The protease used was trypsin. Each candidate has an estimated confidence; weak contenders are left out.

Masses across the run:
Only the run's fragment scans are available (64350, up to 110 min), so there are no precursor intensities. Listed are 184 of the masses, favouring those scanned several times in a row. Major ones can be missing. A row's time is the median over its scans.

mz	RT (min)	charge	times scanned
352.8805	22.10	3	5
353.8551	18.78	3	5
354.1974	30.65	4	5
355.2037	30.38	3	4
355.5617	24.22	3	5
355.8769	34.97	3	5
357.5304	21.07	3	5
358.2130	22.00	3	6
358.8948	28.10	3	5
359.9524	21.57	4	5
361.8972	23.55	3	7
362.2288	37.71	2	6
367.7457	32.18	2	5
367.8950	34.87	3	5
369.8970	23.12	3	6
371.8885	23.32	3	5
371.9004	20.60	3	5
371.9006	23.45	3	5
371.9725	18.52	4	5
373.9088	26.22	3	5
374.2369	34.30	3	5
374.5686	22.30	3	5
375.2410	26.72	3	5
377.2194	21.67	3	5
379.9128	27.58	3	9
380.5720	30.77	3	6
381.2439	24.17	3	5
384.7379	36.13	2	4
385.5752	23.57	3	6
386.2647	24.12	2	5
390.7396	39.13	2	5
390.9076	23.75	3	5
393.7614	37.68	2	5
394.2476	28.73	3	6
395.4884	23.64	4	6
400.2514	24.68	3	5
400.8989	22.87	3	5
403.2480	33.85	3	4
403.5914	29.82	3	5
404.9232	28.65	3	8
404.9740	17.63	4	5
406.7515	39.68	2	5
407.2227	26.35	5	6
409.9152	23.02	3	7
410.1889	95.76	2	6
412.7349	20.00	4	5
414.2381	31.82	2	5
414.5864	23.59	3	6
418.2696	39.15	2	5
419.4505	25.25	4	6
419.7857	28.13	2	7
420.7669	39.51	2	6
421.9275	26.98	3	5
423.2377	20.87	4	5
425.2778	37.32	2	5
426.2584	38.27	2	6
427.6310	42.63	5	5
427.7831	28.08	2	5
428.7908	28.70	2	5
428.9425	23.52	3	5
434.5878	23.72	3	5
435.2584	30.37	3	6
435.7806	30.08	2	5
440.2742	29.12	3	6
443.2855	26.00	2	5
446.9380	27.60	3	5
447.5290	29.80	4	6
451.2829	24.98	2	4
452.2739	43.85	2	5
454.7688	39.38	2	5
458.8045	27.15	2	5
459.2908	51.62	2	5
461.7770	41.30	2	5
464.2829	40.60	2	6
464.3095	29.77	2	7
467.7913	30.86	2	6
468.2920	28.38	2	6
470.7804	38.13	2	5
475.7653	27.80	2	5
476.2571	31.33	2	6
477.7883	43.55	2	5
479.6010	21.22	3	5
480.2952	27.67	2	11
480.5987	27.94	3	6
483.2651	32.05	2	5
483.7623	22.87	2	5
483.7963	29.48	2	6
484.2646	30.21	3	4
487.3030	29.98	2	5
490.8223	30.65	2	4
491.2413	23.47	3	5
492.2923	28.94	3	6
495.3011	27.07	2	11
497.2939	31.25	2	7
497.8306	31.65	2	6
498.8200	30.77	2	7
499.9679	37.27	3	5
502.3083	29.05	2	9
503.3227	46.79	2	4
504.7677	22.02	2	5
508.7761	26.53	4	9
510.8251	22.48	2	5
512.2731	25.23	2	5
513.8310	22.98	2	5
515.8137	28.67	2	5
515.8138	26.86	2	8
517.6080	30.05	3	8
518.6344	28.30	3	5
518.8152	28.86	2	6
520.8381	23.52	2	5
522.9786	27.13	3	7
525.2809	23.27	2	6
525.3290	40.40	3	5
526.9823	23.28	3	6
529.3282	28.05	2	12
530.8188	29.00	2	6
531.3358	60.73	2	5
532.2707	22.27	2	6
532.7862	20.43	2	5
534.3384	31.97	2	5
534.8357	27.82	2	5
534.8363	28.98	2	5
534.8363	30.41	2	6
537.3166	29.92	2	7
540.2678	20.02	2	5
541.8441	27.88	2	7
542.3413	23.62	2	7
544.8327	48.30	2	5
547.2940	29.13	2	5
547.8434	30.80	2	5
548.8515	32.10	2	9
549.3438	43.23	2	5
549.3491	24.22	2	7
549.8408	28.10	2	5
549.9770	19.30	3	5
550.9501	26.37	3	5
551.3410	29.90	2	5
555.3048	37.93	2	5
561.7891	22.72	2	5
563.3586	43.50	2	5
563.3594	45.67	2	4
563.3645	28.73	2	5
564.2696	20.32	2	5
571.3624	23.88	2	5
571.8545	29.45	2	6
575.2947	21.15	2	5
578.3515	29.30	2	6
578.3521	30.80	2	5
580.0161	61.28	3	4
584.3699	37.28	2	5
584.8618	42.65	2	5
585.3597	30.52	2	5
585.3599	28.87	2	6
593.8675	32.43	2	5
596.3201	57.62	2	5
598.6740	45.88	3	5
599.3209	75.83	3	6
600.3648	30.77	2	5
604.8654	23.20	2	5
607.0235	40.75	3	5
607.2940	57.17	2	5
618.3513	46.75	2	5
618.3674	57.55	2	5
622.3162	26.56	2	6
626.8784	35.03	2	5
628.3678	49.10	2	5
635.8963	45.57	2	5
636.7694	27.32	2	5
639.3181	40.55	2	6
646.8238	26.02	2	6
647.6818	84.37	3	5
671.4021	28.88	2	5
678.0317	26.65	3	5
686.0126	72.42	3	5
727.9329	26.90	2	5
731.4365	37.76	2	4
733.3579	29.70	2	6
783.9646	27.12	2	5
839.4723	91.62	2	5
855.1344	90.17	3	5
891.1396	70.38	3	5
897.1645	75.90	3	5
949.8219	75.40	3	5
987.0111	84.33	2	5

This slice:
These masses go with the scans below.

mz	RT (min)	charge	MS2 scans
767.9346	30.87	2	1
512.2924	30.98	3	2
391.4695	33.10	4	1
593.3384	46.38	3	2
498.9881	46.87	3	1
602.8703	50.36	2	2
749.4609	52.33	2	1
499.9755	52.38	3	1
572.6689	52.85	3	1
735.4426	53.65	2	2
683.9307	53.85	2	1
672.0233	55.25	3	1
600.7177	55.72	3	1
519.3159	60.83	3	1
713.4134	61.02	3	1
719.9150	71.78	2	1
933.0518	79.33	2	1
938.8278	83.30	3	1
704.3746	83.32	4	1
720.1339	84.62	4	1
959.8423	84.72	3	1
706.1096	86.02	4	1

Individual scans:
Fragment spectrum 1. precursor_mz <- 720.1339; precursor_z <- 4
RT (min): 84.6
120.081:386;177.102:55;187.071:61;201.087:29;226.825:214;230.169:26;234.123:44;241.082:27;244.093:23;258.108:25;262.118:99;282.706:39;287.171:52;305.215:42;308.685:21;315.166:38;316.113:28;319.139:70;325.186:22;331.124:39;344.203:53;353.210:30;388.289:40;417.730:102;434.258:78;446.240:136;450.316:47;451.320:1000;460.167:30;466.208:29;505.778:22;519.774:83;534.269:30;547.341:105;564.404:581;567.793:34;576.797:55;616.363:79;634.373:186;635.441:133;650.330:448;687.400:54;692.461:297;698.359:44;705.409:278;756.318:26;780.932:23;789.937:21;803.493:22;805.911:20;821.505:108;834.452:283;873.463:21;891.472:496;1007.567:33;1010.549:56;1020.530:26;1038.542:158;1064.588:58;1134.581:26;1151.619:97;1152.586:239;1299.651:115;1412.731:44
Annotated peaks: y1 +K(tmtpro) at 451.32, y2 +L at 564.40, y2++ at 282.71, y3 +A at 635.44, y4 +G at 692.46, y5 +E at 821.51, y7 +GE at 1007.57, y8 +G at 1064.59, y9 +S at 1151.62, y14++ at 789.94, b1 +(tmtpro)-E at 434.26, b2 +L at 547.34, b3 +S at 634.37, b4 +A at 705.41, b5 +E at 834.45, b6 +G at 891.47, b7 +F at 1038.54, b8 +N at 1152.59, b9 +F at 1299.65, b10 +I at 1412.73, y5-H2O at 803.49, y14-H2O++ at 780.93, b3-H2O at 616.36, b4-H2O at 687.40, b6-H2O at 873.46, b7-H2O at 1020.53, b8-H2O at 1134.58, a7 at 1010.55, int(EG) at 187.07, int(AE) at 201.09, int(FN-CO) at 234.12, int(GGE) at 244.09, int(AEG) at 258.11, int(FN) at 262.12, int(GTGV) at 315.17, int(GEE) at 316.11, int(GFN) at 319.14, int(SGGE) at 331.12, int(GFNF) at 466.21, imm F at 120.08, whole tag at 305.22
Plausible peptides: {"(tmtpro)-ELSAEGFNFIGTGVSGGEEGALK(tmtpro)": "99%"}

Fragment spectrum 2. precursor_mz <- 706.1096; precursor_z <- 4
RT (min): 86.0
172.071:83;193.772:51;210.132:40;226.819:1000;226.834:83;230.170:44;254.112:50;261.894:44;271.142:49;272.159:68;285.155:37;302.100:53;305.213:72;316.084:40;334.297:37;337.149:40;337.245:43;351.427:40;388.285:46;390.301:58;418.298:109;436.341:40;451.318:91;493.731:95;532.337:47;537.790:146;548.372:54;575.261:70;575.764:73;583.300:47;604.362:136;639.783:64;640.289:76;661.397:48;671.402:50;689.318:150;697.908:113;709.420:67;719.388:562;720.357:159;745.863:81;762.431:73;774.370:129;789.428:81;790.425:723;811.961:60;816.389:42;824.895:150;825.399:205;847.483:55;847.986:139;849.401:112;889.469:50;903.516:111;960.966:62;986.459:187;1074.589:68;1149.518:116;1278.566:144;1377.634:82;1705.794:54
Annotated peaks: y4 at 583.30, y5 +H at 720.36, y6 +E at 849.40, y7 +H at 986.46, y7++ at 493.73, y8 +Y at 1149.52, y8++ at 575.26, y9 +E at 1278.57, y9++ at 639.78, y10 +V at 1377.63, y10++ at 689.32, y11++ +L at 745.86, y12++ +G at 774.37, y13++ +T at 824.90, b1 +(tmtpro)-L at 418.30, b3 +AD at 604.36, b4 +D at 719.39, b5 +A at 790.43, b6 +L at 903.52, y13-NH3++ at 816.39, a1 at 390.30, a5 at 762.43, int(NG) at 172.07, int(NGV) at 271.14, int(TGL) at 272.16, int(LNG) at 285.16, int(ADD) at 302.10, whole tag at 305.21, y8++ 13C at 575.76, y9++ 13C at 640.29, y13++ 13C at 825.40
Plausible peptides: {"(tmtpro)-LADDALNGVTGLVEYHEHFNRF": "99%"}

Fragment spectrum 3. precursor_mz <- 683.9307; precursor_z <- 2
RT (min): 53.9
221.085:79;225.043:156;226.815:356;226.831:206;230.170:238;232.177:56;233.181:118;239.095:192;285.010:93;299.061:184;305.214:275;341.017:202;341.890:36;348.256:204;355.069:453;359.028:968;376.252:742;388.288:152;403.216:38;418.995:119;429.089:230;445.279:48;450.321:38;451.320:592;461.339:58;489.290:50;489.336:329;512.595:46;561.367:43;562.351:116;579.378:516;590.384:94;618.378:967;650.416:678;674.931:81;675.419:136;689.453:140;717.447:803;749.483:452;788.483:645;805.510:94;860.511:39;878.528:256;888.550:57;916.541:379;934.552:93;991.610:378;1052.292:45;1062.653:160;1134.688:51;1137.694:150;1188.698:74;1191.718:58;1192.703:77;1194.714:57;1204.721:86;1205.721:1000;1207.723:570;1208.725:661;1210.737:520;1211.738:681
Annotated peaks: y1 +K(tmtpro) at 451.32, y2 +Q at 579.38, y3 +A at 650.42, y4 +V at 749.48, y5 +E at 878.53, y6 +L at 991.61, b1 +(tmtpro)-A at 376.25, b2 +L at 489.34, b3 +E at 618.38, b4 +V at 717.45, b5 +A at 788.48, b6 +Q at 916.54, y2-H2O at 561.37, y2-NH3 at 562.35, y5-H2O at 860.51, a1 at 348.26, a2 at 461.34, a3 at 590.38, a4 at 689.45, a6 at 888.55, precursor-H2O++ at 674.93, precursor-NH3++ at 675.42, whole tag at 305.21
Plausible peptides: {"(tmtpro)-ALEVAQK(tmtpro)": "99%"}

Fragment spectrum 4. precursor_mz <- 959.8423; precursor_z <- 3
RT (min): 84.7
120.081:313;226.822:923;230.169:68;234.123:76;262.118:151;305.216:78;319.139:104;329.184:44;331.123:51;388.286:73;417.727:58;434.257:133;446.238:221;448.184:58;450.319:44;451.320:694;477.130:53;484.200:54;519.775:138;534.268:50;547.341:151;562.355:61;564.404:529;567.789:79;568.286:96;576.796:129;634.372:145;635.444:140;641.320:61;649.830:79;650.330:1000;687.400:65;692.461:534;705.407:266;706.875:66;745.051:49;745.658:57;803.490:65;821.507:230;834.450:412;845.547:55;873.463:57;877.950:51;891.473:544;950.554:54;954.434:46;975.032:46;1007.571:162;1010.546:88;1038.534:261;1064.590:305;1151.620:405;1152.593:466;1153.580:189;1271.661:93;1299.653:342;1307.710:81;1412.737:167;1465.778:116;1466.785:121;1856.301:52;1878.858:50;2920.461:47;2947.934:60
The same neutral mass as scan 1, at another charge and at about the same time. Recurring here: scan 1's y1, y2, y3, y4, y5, y7, y8 and y9.
Annotated peaks: y1 +K(tmtpro) at 451.32, y2 +L at 564.40, y3 +A at 635.44, y4 +G at 692.46, y5 +E at 821.51, y6 +E at 950.55, y7 +G at 1007.57, y8 +G at 1064.59, y9 +S at 1151.62, y11 +GV at 1307.71, y13 +GT at 1465.78, b1 +(tmtpro)-E at 434.26, b2 +L at 547.34, b3 +S at 634.37, b4 +A at 705.41, b5 +E at 834.45, b6 +G at 891.47, b7 +F at 1038.53, b8 +N at 1152.59, b9 +F at 1299.65, b10 +I at 1412.74, y5-H2O at 803.49, b4-H2O at 687.40, b6-H2O at 873.46, a7 at 1010.55, a9 at 1271.66, int(FN-CO) at 234.12, int(FN) at 262.12, int(GFN) at 319.14, int(IGTG) at 329.18, int(SGGE) at 331.12, int(EGFN) at 448.18, imm F at 120.08, whole tag at 305.22, y13 13C at 1466.79
Plausible peptides: {"(tmtpro)-ELSAEGFNFIGTGVSGGEEGALK(tmtpro)": "99%"}

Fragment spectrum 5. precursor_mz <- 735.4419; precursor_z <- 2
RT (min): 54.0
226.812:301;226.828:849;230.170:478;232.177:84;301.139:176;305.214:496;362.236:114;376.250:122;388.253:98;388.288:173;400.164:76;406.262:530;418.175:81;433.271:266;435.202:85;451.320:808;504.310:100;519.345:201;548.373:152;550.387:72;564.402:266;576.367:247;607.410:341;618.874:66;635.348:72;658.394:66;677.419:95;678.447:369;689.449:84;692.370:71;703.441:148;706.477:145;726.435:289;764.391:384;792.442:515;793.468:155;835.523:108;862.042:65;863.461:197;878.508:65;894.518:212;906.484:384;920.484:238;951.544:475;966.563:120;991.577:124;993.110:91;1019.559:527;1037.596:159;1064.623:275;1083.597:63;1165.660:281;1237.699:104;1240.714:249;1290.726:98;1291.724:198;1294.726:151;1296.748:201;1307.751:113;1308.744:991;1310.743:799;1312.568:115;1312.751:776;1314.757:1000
Annotated peaks: y1 +K(tmtpro) at 451.32, y2 +L at 564.40, y3 +N at 678.45, y4 +D at 793.47, y5 +T at 894.52, y6 +G at 951.54, y7 +I at 1064.62, b1 +(tmtpro)-T at 406.26, b2 +I at 519.35, b3 +G at 576.37, b4 +T at 677.42, b5 +D at 792.44, b6 +N at 906.48, b7 +L at 1019.56, a3 at 548.37, a7 at 991.58, precursor-H2O++ at 726.44, whole tag at 305.21
Plausible peptides: {"(tmtpro)-TIGTDNLK(tmtpro)": "99%"}
Further peaks fit a co-eluting peptide: (tmtpro)-QAMEVGVK(tmtpro), 2+, precursor 735.44. Ions: b2 at 504.31, y2 at 550.39, y3 at 607.41, b3 at 635.35, y4 at 706.48, b4 at 764.39, y5 at 835.52, b5 at 863.46, b6 at 920.48, y6 at 966.56, y7 at 1037.60

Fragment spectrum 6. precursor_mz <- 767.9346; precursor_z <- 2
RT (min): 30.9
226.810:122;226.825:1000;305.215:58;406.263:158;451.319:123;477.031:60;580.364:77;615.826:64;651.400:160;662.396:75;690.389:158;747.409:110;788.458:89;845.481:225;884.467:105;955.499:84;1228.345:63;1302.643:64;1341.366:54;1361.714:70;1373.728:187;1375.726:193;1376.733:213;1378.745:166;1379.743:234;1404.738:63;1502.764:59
Annotated peaks: y1 +K(tmtpro) at 451.32, y2 +E at 580.36, y3 +A at 651.40, y4 +H at 788.46, y5 +G at 845.48, b1 +(tmtpro)-T at 406.26, b3 +FH at 690.39, b4 +G at 747.41, b5 +H at 884.47, b6 +A at 955.50, a3 at 662.40, whole tag at 305.22
Plausible peptides: {"(tmtpro)-TFHGHAEK(tmtpro)": "99%"}

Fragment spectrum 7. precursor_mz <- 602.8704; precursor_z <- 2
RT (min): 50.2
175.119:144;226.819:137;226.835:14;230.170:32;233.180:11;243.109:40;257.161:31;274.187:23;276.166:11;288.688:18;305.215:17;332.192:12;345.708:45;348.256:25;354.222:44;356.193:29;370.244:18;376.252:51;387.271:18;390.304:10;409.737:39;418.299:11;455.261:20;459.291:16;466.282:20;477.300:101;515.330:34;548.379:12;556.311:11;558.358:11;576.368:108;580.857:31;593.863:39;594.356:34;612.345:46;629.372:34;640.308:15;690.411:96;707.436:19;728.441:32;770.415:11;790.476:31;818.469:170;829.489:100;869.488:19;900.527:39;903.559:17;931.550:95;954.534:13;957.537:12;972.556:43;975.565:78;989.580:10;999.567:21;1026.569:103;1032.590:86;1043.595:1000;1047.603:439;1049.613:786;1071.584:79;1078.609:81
Annotated peaks: y1 +R at 175.12, y2 +V at 274.19, y3 +L at 387.27, y4 +Q at 515.33, y5 +N at 629.37, y6 +V at 728.44, y7 +T at 829.49, b1 +(tmtpro)-A at 376.25, b2 +T at 477.30, b3 +V at 576.37, b4 +N at 690.41, b5 +Q at 818.47, b6 +L at 931.55, y2-NH3 at 257.16, y3-NH3 at 370.24, y5-NH3 at 612.35, b2-H2O at 459.29, b3-H2O at 558.36, a1 at 348.26, a5 at 790.48, a6 at 903.56, precursor-H2O++ at 593.86, precursor-NH3++ at 594.36, int(NQL) at 356.19, int(VNQL) at 455.26, whole tag at 305.22
Plausible peptides: {"(tmtpro)-ATVNQLVR": "99%"}

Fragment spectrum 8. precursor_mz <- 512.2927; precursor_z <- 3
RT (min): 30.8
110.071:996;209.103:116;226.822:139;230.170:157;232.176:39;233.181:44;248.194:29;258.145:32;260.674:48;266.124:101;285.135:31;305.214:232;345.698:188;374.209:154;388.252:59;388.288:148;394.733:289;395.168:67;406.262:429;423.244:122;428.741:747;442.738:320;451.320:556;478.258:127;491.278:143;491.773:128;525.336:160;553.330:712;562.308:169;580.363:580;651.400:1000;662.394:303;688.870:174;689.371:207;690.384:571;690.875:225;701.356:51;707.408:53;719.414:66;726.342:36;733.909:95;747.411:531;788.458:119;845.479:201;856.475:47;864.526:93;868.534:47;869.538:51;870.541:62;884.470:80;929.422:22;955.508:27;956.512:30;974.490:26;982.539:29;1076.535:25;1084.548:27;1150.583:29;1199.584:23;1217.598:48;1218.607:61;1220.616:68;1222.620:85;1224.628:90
The same neutral mass as scan 6, in a different charge state and at about the same time. Recurring here: scan 6's b4, b5, b6, y1, y2, y3, y4 and y5.
Annotated peaks: y1 +K(tmtpro) at 451.32, y2 +E at 580.36, y3 +A at 651.40, y4 +H at 788.46, y4++ at 394.73, y5 +G at 845.48, y5++ at 423.24, y6 +H at 982.54, y6++ at 491.77, b1 +(tmtpro)-T at 406.26, b2 +F at 553.33, b3 +H at 690.38, b3++ at 345.70, b4 +G at 747.41, b4++ at 374.21, b5 +H at 884.47, b5++ at 442.74, b6 +A at 955.51, b6++ at 478.26, b7 +E at 1084.55, a2 at 525.34, a3 at 662.39, a4 at 719.41, a5 at 856.48, int(HA) at 209.10, int(GHA) at 266.12, int(FH) at 285.14, int(GHAE) at 395.17, imm H at 110.07, whole tag at 305.21, b6 13C at 956.51
Plausible peptides: {"(tmtpro)-TFHGHAEK(tmtpro)": "99%"}

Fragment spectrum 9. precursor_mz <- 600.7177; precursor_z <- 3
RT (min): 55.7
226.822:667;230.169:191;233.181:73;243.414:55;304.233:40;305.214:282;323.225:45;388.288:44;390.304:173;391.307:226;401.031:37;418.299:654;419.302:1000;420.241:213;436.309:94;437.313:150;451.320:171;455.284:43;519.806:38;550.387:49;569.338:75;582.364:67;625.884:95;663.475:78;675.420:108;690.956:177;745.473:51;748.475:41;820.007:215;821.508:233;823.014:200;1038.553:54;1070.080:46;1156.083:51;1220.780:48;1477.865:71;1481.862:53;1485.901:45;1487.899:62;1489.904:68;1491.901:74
Annotated peaks: y1 +K(tmtpro) at 451.32, y2 +V at 550.39, y3 +L at 663.48, y7++ at 690.96, b1 +(tmtpro)-N(deam) at 420.24, b3++ +K(tmtpro)G at 455.28, b4++ +E at 519.81, b5++ +V at 569.34, b6++ +L at 625.88, b7++ +V at 675.42, whole tag at 305.21
Plausible peptides: {"(tmtpro)-N(deam)K(tmtpro)GEVLVK(tmtpro)": "99%"}

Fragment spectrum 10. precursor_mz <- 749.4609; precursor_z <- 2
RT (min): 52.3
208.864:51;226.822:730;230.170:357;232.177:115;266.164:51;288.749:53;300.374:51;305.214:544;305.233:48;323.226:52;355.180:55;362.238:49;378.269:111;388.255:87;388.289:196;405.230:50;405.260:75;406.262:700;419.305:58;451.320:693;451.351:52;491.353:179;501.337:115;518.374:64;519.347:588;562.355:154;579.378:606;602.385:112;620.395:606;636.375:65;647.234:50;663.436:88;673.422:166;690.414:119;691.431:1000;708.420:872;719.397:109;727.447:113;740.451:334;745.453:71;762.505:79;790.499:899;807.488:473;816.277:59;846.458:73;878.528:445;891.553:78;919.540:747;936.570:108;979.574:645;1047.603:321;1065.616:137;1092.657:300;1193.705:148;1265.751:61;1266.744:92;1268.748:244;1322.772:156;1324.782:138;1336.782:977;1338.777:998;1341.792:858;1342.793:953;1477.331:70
Annotated peaks: y1 +K(tmtpro) at 451.32, y2 +Q at 579.38, y3 +E at 708.42, y4 +V at 807.49, y5 +A at 878.53, y6 +T at 979.57, y7 +I at 1092.66, b1 +(tmtpro)-T at 406.26, b2 +I at 519.35, b3 +T at 620.40, b4 +A at 691.43, b5 +V at 790.50, b6 +E at 919.54, b7 +Q at 1047.60, y2-NH3 at 562.36, y3-H2O at 690.41, b2-H2O at 501.34, b3-H2O at 602.39, b4-H2O at 673.42, a1 at 378.27, a2 at 491.35, a4 at 663.44, a5 at 762.51, a6 at 891.55, precursor-H2O++ at 740.45, whole tag at 305.21
Plausible peptides: {"(tmtpro)-TITAVEQK(tmtpro)": "99%"}

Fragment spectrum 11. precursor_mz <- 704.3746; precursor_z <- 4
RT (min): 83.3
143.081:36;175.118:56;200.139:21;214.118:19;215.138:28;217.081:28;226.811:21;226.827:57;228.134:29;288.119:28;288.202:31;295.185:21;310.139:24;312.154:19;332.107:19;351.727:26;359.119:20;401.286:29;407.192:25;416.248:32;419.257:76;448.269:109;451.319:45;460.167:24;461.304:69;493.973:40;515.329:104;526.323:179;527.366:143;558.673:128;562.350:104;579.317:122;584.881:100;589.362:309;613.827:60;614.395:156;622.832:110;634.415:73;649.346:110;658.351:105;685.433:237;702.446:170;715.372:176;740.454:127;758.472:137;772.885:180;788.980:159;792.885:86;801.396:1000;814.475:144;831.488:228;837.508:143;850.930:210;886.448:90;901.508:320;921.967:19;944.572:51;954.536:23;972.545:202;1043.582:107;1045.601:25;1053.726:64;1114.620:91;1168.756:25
Annotated peaks: y1 +R at 175.12, y2 +L at 288.20, y3 +L at 401.29, y4 +N at 515.33, y5 +V at 614.40, y6 +A at 685.43, y7 +E at 814.48, y8 +S at 901.51, y9 +A at 972.55, y10 +A at 1043.58, y11 +A at 1114.62, b2 +(tmtpro)-GV at 461.30, b3 +T at 562.35, b5 +PV at 758.47, b6++ +H at 448.27, b8++ +FD at 579.32, b9++ +S at 622.83, b10++ +A at 658.35, b11++ +N at 715.37, b12++ +D at 772.89, b13++ +G at 801.40, b14++ +V at 850.93, b15++ +A at 886.45, b16++ +A at 921.97, y9-H2O at 954.54, b5-H2O at 740.45, b9-H2O++ at 613.83, b10-H2O++ at 649.35, b13-NH3++ at 792.89, int(AA) at 143.08, int(NL-CO) at 200.14, int(VN) at 214.12, int(SE) at 217.08, int(NL) at 228.13, int(ASE) at 288.12
Plausible peptides: {"(tmtpro)-GVTPVHFDSANDGVAAASEAVNLLR": "99%"}

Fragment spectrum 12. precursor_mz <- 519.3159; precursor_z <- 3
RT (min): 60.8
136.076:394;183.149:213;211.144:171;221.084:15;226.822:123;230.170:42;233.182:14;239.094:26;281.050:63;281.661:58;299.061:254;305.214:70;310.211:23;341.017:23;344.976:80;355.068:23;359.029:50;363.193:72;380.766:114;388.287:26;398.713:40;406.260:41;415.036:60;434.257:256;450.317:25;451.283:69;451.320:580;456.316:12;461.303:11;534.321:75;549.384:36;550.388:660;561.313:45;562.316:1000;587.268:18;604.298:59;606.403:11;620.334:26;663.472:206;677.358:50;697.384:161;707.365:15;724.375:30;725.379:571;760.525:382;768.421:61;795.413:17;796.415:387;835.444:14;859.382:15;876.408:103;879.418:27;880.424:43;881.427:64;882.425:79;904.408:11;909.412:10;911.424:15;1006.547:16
Annotated peaks: y1 +K(tmtpro) at 451.32, y2 +V at 550.39, y3 +L at 663.47, y4 +P at 760.53, y4++ at 380.77, b1 +(tmtpro)-E at 434.26, b2 +Q at 562.32, b3 +Y at 725.38, b4 +A at 796.42, b6 +PL at 1006.55, b3-H2O at 707.37, a1 at 406.26, a2 at 534.32, a3 at 697.38, a4 at 768.42, int(PL-CO) at 183.15, int(PL) at 211.14, int(PLV) at 310.21, imm Y at 136.08, whole tag at 305.21
Plausible peptides: {"(tmtpro)-EQYAPLVK(tmtpro)": "99%"}

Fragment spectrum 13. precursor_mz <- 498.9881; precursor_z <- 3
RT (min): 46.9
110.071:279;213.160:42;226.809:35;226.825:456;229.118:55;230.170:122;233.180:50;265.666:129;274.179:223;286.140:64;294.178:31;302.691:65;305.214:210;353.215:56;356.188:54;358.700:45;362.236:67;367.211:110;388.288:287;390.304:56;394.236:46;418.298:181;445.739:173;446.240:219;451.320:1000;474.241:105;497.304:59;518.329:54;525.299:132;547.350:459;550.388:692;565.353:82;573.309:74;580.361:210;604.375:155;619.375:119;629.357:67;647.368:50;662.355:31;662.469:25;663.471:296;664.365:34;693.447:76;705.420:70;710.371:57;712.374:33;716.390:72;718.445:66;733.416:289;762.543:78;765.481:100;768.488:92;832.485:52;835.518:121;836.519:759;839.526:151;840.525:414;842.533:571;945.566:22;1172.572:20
Compared with scan 9, the neutral mass is about 305.19 Da lighter. Recurring here: that scan's y1, y2 and y3. Moved by the same mass, divided by the ion's charge: scan 9's b3++ to 302.69, b4++ to 367.21.
Annotated peaks: y1 +K(tmtpro) at 451.32, y2 +V at 550.39, y3 +L at 663.47, y4 +V at 762.54, b2 +NK(tmtpro) at 547.35, b2++ at 274.18, b3 +G at 604.38, b3++ at 302.69, b4 +E at 733.42, b4++ at 367.21, b5 +V at 832.49, b6 +L at 945.57, b2-NH3++ at 265.67, b3-NH3++ at 294.18, b4-NH3 at 716.39, b4-NH3++ at 358.70, a4 at 705.42, int(GEV) at 286.14, int(K(tmtpro)GE) at 619.38, int(K(tmtpro)GEV) at 718.45, whole tag at 305.21
Plausible peptides: {"NK(tmtpro)GEVLVK(tmtpro)": "99%"}

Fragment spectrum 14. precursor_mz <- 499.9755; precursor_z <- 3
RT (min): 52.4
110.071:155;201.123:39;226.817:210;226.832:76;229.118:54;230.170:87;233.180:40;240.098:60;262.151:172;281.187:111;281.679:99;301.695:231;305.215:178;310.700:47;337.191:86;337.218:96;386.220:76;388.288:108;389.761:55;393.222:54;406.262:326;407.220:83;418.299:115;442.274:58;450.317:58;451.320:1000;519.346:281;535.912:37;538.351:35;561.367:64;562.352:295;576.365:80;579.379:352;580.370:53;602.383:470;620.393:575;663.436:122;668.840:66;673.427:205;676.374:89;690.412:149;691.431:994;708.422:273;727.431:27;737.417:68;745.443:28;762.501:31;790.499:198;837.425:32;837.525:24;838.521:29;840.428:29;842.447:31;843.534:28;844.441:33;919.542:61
Same neutral mass as scan 10, in a different charge state and at about the same time. The peaks in common include scan 10's b2, b3, b4, b5, b6, y1, y2 and y3.
Annotated peaks: y1 +K(tmtpro) at 451.32, y2 +Q at 579.38, y3 +E at 708.42, b1 +(tmtpro)-T at 406.26, b2 +I at 519.35, b3 +T at 620.39, b4 +A at 691.43, b5 +V at 790.50, b6 +E at 919.54, y2-H2O at 561.37, y2-NH3 at 562.35, y2-NH3++ at 281.68, y3-H2O at 690.41, b3-H2O at 602.38, b4-H2O at 673.43, a4 at 663.44, a5 at 762.50, int(VE-CO) at 201.12, int(VE) at 229.12, whole tag at 305.22
Plausible peptides: {"(tmtpro)-TITAVEQK(tmtpro)": "99%"}

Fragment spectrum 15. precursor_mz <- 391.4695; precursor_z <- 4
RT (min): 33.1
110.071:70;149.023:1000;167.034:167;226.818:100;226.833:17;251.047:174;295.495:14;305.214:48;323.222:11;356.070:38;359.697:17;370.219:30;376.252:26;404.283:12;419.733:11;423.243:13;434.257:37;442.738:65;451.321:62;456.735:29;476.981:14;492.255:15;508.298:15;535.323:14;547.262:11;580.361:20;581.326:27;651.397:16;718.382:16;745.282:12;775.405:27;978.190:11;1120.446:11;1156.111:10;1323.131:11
Compared with scan 8, this peptide measures about 27.99 Da heavier. The peaks in common include scan 8's y1, y2, y3 and y5++. Moved by the same mass, divided by the ion's charge: that scan's b1 to 434.26, b2 to 581.33, b3 to 718.38, b3++ to 359.70, b4 to 775.41.
Annotated peaks: y1 +K(tmtpro) at 451.32, y2 +E at 580.36, y3 +A at 651.40, y5++ +GH at 423.24, b1 +(tmtpro)-T(fo) at 434.26, b2 +F at 581.33, b3 +H at 718.38, b3++ at 359.70, b4 +G at 775.41, b5++ +H at 456.74, b6++ +A at 492.26, imm H at 110.07, whole tag at 305.21
Plausible peptides: {"(tmtpro)-T(fo)FHGHAEK(tmtpro)": "90%"}

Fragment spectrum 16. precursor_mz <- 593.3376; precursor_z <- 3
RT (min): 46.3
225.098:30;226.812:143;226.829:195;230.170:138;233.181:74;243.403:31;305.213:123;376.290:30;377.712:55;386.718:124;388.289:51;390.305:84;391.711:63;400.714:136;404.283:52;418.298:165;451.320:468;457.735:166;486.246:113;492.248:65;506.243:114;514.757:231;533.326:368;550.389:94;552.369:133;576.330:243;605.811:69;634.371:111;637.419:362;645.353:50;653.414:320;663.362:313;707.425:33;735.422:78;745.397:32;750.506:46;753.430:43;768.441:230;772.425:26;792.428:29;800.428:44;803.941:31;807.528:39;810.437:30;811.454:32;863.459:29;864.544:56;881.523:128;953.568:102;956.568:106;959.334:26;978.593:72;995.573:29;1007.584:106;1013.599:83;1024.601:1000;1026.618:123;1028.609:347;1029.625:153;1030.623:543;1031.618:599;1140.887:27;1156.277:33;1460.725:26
Annotated peaks: y1 +K(tmtpro) at 451.32, y2 +V at 550.39, y3 +S at 637.42, y4 +I at 750.51, y5 +G at 807.53, y6 +G at 864.54, y7 +N at 978.59, b1 +(tmtpro)-V at 404.28, b3 +GD at 576.33, b4 +S at 663.36, b5 +H at 800.43, b5++ at 400.71, b6++ +N at 457.74, b7++ +G at 486.25, b8++ +G at 514.76, b4-H2O at 645.35, b5-H2O++ at 391.71, b8-NH3++ at 506.24, b10-H2O++ at 605.81, a1 at 376.29, a5 at 772.43, whole tag at 305.21
Plausible peptides: {"(tmtpro)-VGDSHNGGISVK(tmtpro)": "99%"}

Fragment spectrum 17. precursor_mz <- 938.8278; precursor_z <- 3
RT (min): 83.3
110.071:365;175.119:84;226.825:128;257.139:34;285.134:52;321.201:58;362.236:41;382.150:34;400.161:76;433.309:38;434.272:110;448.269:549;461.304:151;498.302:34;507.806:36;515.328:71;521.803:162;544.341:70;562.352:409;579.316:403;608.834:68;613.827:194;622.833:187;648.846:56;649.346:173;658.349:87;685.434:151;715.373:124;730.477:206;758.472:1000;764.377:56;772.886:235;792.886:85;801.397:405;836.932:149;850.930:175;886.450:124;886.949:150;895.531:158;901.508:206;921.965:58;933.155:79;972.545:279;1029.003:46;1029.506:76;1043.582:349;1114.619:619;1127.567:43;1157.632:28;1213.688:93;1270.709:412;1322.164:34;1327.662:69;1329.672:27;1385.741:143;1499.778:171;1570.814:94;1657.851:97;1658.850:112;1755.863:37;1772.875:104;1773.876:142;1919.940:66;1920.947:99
The same neutral mass as scan 11, at another charge and at about the same time. Recurring here: that scan's b16++, y1, y4, y6, y8, y9, y10 and y11.
Annotated peaks: y1 +R at 175.12, y4 +NLL at 515.33, y6 +AV at 685.43, y8 +SE at 901.51, y9 +A at 972.55, y10 +A at 1043.58, y11 +A at 1114.62, y12 +V at 1213.69, y13 +G at 1270.71, y14 +D at 1385.74, y15 +N at 1499.78, y16 +A at 1570.81, y17 +S at 1657.85, y18 +D at 1772.88, y18++ at 886.95, y19 +F at 1919.94, y20++ +H at 1029.00, b1 +(tmtpro)-G at 362.24, b2 +V at 461.30, b3 +T at 562.35, b5 +PV at 758.47, b6 +H at 895.53, b6++ at 448.27, b7++ +F at 521.80, b8 +D at 1157.63, b8++ at 579.32, b9++ +S at 622.83, b10++ +A at 658.35, b11++ +N at 715.37, b12++ +D at 772.89, b13++ +G at 801.40, b14++ +V at 850.93, b15++ +A at 886.45, b16++ +A at 921.97, y4-NH3 at 498.30, y18-NH3 at 1755.86, b3-H2O at 544.34, b9-H2O++ at 613.83, b10-H2O++ at 649.35, b12-NH3++ at 764.38, b13-NH3++ at 792.89, a2 at 433.31, a5 at 730.48, precursor-NH3+++ at 933.16, int(HF-CO) at 257.14, int(HF) at 285.13, int(HFD) at 400.16, imm H at 110.07, y20++ 13C at 1029.51, y17 13C at 1658.85, y18 13C at 1773.88, y19 13C at 1920.95
Plausible peptides: {"(tmtpro)-GVTPVHFDSANDGVAAASEAVNLLR": "99%"}

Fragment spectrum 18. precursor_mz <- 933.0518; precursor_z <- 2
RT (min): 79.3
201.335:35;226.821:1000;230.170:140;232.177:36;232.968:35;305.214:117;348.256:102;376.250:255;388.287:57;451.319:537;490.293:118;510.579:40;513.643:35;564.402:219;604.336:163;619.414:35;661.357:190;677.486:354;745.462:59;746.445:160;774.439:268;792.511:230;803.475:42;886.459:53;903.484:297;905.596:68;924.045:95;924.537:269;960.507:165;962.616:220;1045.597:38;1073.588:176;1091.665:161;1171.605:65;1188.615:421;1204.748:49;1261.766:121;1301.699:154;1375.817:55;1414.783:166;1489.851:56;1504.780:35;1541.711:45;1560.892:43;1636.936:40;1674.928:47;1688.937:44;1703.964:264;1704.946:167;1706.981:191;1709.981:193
Annotated peaks: y1 +K(tmtpro) at 451.32, y2 +L at 564.40, y3 +L at 677.49, y4 +D at 792.51, y5 +I at 905.60, y6 +G at 962.62, y7 +E at 1091.67, y8 +I at 1204.75, y9 +G at 1261.77, y10 +N at 1375.82, y11 +N at 1489.85, b1 +(tmtpro)-A at 376.25, b2 +N at 490.29, b3 +N at 604.34, b4 +G at 661.36, b5 +I at 774.44, b6 +E at 903.48, b7 +G at 960.51, b8 +I at 1073.59, b9 +D at 1188.62, b10 +L at 1301.70, b11 +L at 1414.78, b6-NH3 at 886.46, a1 at 348.26, a5 at 746.45, a8 at 1045.60, precursor-H2O++ at 924.05, precursor-NH3++ at 924.54, whole tag at 305.21
Plausible peptides: {"(tmtpro)-ANNGIEGIDLLK(tmtpro)": "99%"}

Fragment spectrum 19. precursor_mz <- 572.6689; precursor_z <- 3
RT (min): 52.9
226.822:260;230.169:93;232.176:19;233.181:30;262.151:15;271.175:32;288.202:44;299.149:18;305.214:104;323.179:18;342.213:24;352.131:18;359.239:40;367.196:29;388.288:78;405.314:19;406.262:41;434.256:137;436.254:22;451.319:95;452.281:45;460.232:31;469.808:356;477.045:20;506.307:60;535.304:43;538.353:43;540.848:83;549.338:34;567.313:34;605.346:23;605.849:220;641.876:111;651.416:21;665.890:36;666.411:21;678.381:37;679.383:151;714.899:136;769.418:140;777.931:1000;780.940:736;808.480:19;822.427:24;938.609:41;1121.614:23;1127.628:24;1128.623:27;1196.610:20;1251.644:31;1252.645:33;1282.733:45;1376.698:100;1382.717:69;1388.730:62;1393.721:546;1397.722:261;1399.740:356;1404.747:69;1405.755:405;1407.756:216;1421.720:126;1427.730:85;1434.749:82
Annotated peaks: y2 +LR at 288.20, y3 +A at 359.24, y4 +F at 506.31, y5 +K(tmtpro) at 938.61, y5++ at 469.81, y8 +TQD at 1282.73, y8++ at 641.88, b1 +(tmtpro)-E at 434.26, b2 +T at 535.30, b5++ +QDK(tmtpro) at 605.85, b6++ +F at 679.38, b7++ +A at 714.90, y2-NH3 at 271.18, y3-NH3 at 342.21, a1 at 406.26, int(K(tmtpro)FA) at 651.42, whole tag at 305.21
Plausible peptides: {"(tmtpro)-ETQDK(tmtpro)FALR": "99%"}

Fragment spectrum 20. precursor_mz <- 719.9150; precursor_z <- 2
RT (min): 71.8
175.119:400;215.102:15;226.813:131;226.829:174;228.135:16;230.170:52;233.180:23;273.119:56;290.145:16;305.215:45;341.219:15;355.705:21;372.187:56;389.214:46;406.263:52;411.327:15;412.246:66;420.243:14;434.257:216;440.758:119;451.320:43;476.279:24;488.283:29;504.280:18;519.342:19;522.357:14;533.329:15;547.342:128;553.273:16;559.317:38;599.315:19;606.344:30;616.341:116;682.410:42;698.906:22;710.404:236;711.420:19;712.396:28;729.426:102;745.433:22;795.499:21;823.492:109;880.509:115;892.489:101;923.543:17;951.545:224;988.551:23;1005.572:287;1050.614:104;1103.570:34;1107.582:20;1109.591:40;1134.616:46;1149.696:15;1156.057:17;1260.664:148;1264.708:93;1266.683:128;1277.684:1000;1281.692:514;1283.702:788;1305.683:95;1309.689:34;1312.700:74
Annotated peaks: y1 +R at 175.12, y2 +D at 290.15, y3 +V at 389.21, y4 +V at 488.28, y5 +A at 559.32, y6 +G at 616.34, y7 +L at 729.43, y8 +Y at 892.49, y9 +L at 1005.57, b1 +(tmtpro)-E at 434.26, b2 +L at 547.34, b3 +Y at 710.40, b4 +L at 823.49, b5 +G at 880.51, b6 +A at 951.55, b7 +V at 1050.61, b9 +VD at 1264.71, y2-NH3 at 273.12, y3-NH3 at 372.19, y6-NH3 at 599.32, y7-H2O at 711.42, y7-NH3 at 712.40, y9-NH3 at 988.55, a1 at 406.26, a2 at 519.34, a3 at 682.41, int(VD) at 215.10, int(GAV) at 228.14, int(LGAV) at 341.22, whole tag at 305.22
Plausible peptides: {"(tmtpro)-ELYLGAVVDR": "99%"}

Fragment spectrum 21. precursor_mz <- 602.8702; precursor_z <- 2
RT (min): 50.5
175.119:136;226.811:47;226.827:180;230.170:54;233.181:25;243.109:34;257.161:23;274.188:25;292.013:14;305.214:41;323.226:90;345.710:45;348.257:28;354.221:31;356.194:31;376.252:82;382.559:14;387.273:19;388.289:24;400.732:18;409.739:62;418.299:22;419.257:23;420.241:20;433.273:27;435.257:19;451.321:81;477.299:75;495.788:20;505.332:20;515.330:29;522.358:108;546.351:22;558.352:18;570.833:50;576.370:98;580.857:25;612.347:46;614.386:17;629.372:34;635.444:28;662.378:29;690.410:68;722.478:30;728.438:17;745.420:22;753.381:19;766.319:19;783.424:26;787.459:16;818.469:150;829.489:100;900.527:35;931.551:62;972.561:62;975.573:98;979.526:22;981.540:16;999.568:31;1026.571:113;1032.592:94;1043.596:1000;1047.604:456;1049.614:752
The same precursor as scan 7 and at about the same time. Shared peaks include scan 7's b6, y1, y2, y3, y4, y5, y6 and y7.
Annotated peaks: y1 +R at 175.12, y2 +V at 274.19, y3 +L at 387.27, y4 +Q at 515.33, y5 +N at 629.37, y6 +V at 728.44, y7 +T at 829.49, b1 +(tmtpro)-A at 376.25, b2 +T at 477.30, b3 +V at 576.37, b4 +N at 690.41, b5 +Q at 818.47, b6 +L at 931.55, y2-NH3 at 257.16, y5-NH3 at 612.35, b3-H2O at 558.35, a1 at 348.26, int(NQL) at 356.19, whole tag at 305.21
Plausible peptides: {"(tmtpro)-ATVNQLVR": "99%"}

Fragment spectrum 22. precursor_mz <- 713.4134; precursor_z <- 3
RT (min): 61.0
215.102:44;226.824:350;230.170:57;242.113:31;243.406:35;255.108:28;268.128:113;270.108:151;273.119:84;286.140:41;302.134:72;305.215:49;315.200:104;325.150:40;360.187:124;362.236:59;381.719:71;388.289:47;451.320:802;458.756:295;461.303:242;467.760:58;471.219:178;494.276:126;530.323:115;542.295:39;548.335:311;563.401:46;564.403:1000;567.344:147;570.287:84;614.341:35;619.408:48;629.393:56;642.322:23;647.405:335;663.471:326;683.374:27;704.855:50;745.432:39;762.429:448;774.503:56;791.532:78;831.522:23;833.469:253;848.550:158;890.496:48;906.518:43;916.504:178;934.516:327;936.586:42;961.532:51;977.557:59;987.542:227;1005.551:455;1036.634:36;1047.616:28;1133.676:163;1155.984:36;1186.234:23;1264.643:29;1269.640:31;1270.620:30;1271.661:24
Annotated peaks: y1 +K(tmtpro) at 451.32, y2 +L at 564.40, y3 +V at 663.47, y4 +Q at 791.53, y5 +G at 848.55, y7 +TS at 1036.63, y8 +P at 1133.68, y8++ at 567.34, b1 +(tmtpro)-G at 362.24, b2 +V at 461.30, b3 +S at 548.34, b4 +V at 647.41, b5 +D at 762.43, b6 +A at 833.47, b7 +T at 934.52, b8 +A at 1005.55, y4-NH3 at 774.50, y5-NH3 at 831.52, b3-H2O at 530.32, b4-H2O at 629.39, b7-H2O at 916.50, b8-H2O at 987.54, a4 at 619.41, a7 at 906.52, a8 at 977.56, int(VD) at 215.10, int(SGQ-H2O) at 255.11, int(SGQ) at 273.12, int(VDA) at 286.14, int(SVD) at 302.13, int(PTSGQ) at 471.22, int(PTSGQV) at 570.29, whole tag at 305.22
Plausible peptides: {"(tmtpro)-GVSVDATAPTSGQVLK(tmtpro)": "99%"}

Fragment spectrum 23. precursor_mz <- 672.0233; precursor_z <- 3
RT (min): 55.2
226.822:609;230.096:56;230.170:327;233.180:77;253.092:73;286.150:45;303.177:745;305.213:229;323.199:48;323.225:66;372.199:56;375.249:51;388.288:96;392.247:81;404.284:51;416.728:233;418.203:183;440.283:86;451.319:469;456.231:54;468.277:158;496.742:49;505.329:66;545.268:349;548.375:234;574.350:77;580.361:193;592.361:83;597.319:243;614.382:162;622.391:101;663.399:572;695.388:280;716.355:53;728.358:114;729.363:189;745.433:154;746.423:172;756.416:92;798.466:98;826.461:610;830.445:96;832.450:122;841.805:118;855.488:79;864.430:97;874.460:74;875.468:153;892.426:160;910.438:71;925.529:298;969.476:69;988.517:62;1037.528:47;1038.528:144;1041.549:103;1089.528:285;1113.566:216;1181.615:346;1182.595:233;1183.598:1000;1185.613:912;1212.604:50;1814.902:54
Annotated peaks: y1 +K(tmtpro) at 451.32, y2 +E at 580.36, y3 +D at 695.39, y4 +H at 832.45, y4++ at 416.73, y5++ +C(cam) at 496.74, y6 +P at 1089.53, y6++ at 545.27, b1 +(tmtpro)-S at 392.25, b2 +I at 505.33, b3 +S at 592.36, b4 +A at 663.40, b5 +Y at 826.46, b6 +V at 925.53, b3-H2O at 574.35, a5 at 798.47, whole tag at 305.21
Plausible peptides: {"(tmtpro)-SISAYVPC(cam)HDEK(tmtpro)": "99%"}

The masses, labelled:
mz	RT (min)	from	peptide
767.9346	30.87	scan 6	(tmtpro)-TFHGHAEK(tmtpro)
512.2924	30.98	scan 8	(tmtpro)-TFHGHAEK(tmtpro)
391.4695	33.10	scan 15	(tmtpro)-T(fo)FHGHAEK(tmtpro)
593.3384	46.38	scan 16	(tmtpro)-VGDSHNGGISVK(tmtpro)
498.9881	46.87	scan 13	NK(tmtpro)GEVLVK(tmtpro)
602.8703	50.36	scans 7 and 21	(tmtpro)-ATVNQLVR
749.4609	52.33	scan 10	(tmtpro)-TITAVEQK(tmtpro)
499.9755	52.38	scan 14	(tmtpro)-TITAVEQK(tmtpro)
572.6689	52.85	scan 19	(tmtpro)-ETQDK(tmtpro)FALR
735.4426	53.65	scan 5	(tmtpro)-TIGTDNLK(tmtpro)
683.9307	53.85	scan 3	(tmtpro)-ALEVAQK(tmtpro)
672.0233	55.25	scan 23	(tmtpro)-SISAYVPC(cam)HDEK(tmtpro)
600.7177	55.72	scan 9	(tmtpro)-N(deam)K(tmtpro)GEVLVK(tmtpro)
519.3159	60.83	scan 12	(tmtpro)-EQYAPLVK(tmtpro)
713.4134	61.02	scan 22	(tmtpro)-GVSVDATAPTSGQVLK(tmtpro)
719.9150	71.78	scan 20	(tmtpro)-ELYLGAVVDR
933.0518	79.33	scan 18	(tmtpro)-ANNGIEGIDLLK(tmtpro)
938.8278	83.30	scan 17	(tmtpro)-GVTPVHFDSANDGVAAASEAVNLLR
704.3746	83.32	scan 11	(tmtpro)-GVTPVHFDSANDGVAAASEAVNLLR
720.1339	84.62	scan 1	(tmtpro)-ELSAEGFNFIGTGVSGGEEGALK(tmtpro)
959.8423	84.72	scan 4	(tmtpro)-ELSAEGFNFIGTGVSGGEEGALK(tmtpro)
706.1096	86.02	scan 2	(tmtpro)-LADDALNGVTGLVEYHEHFNRF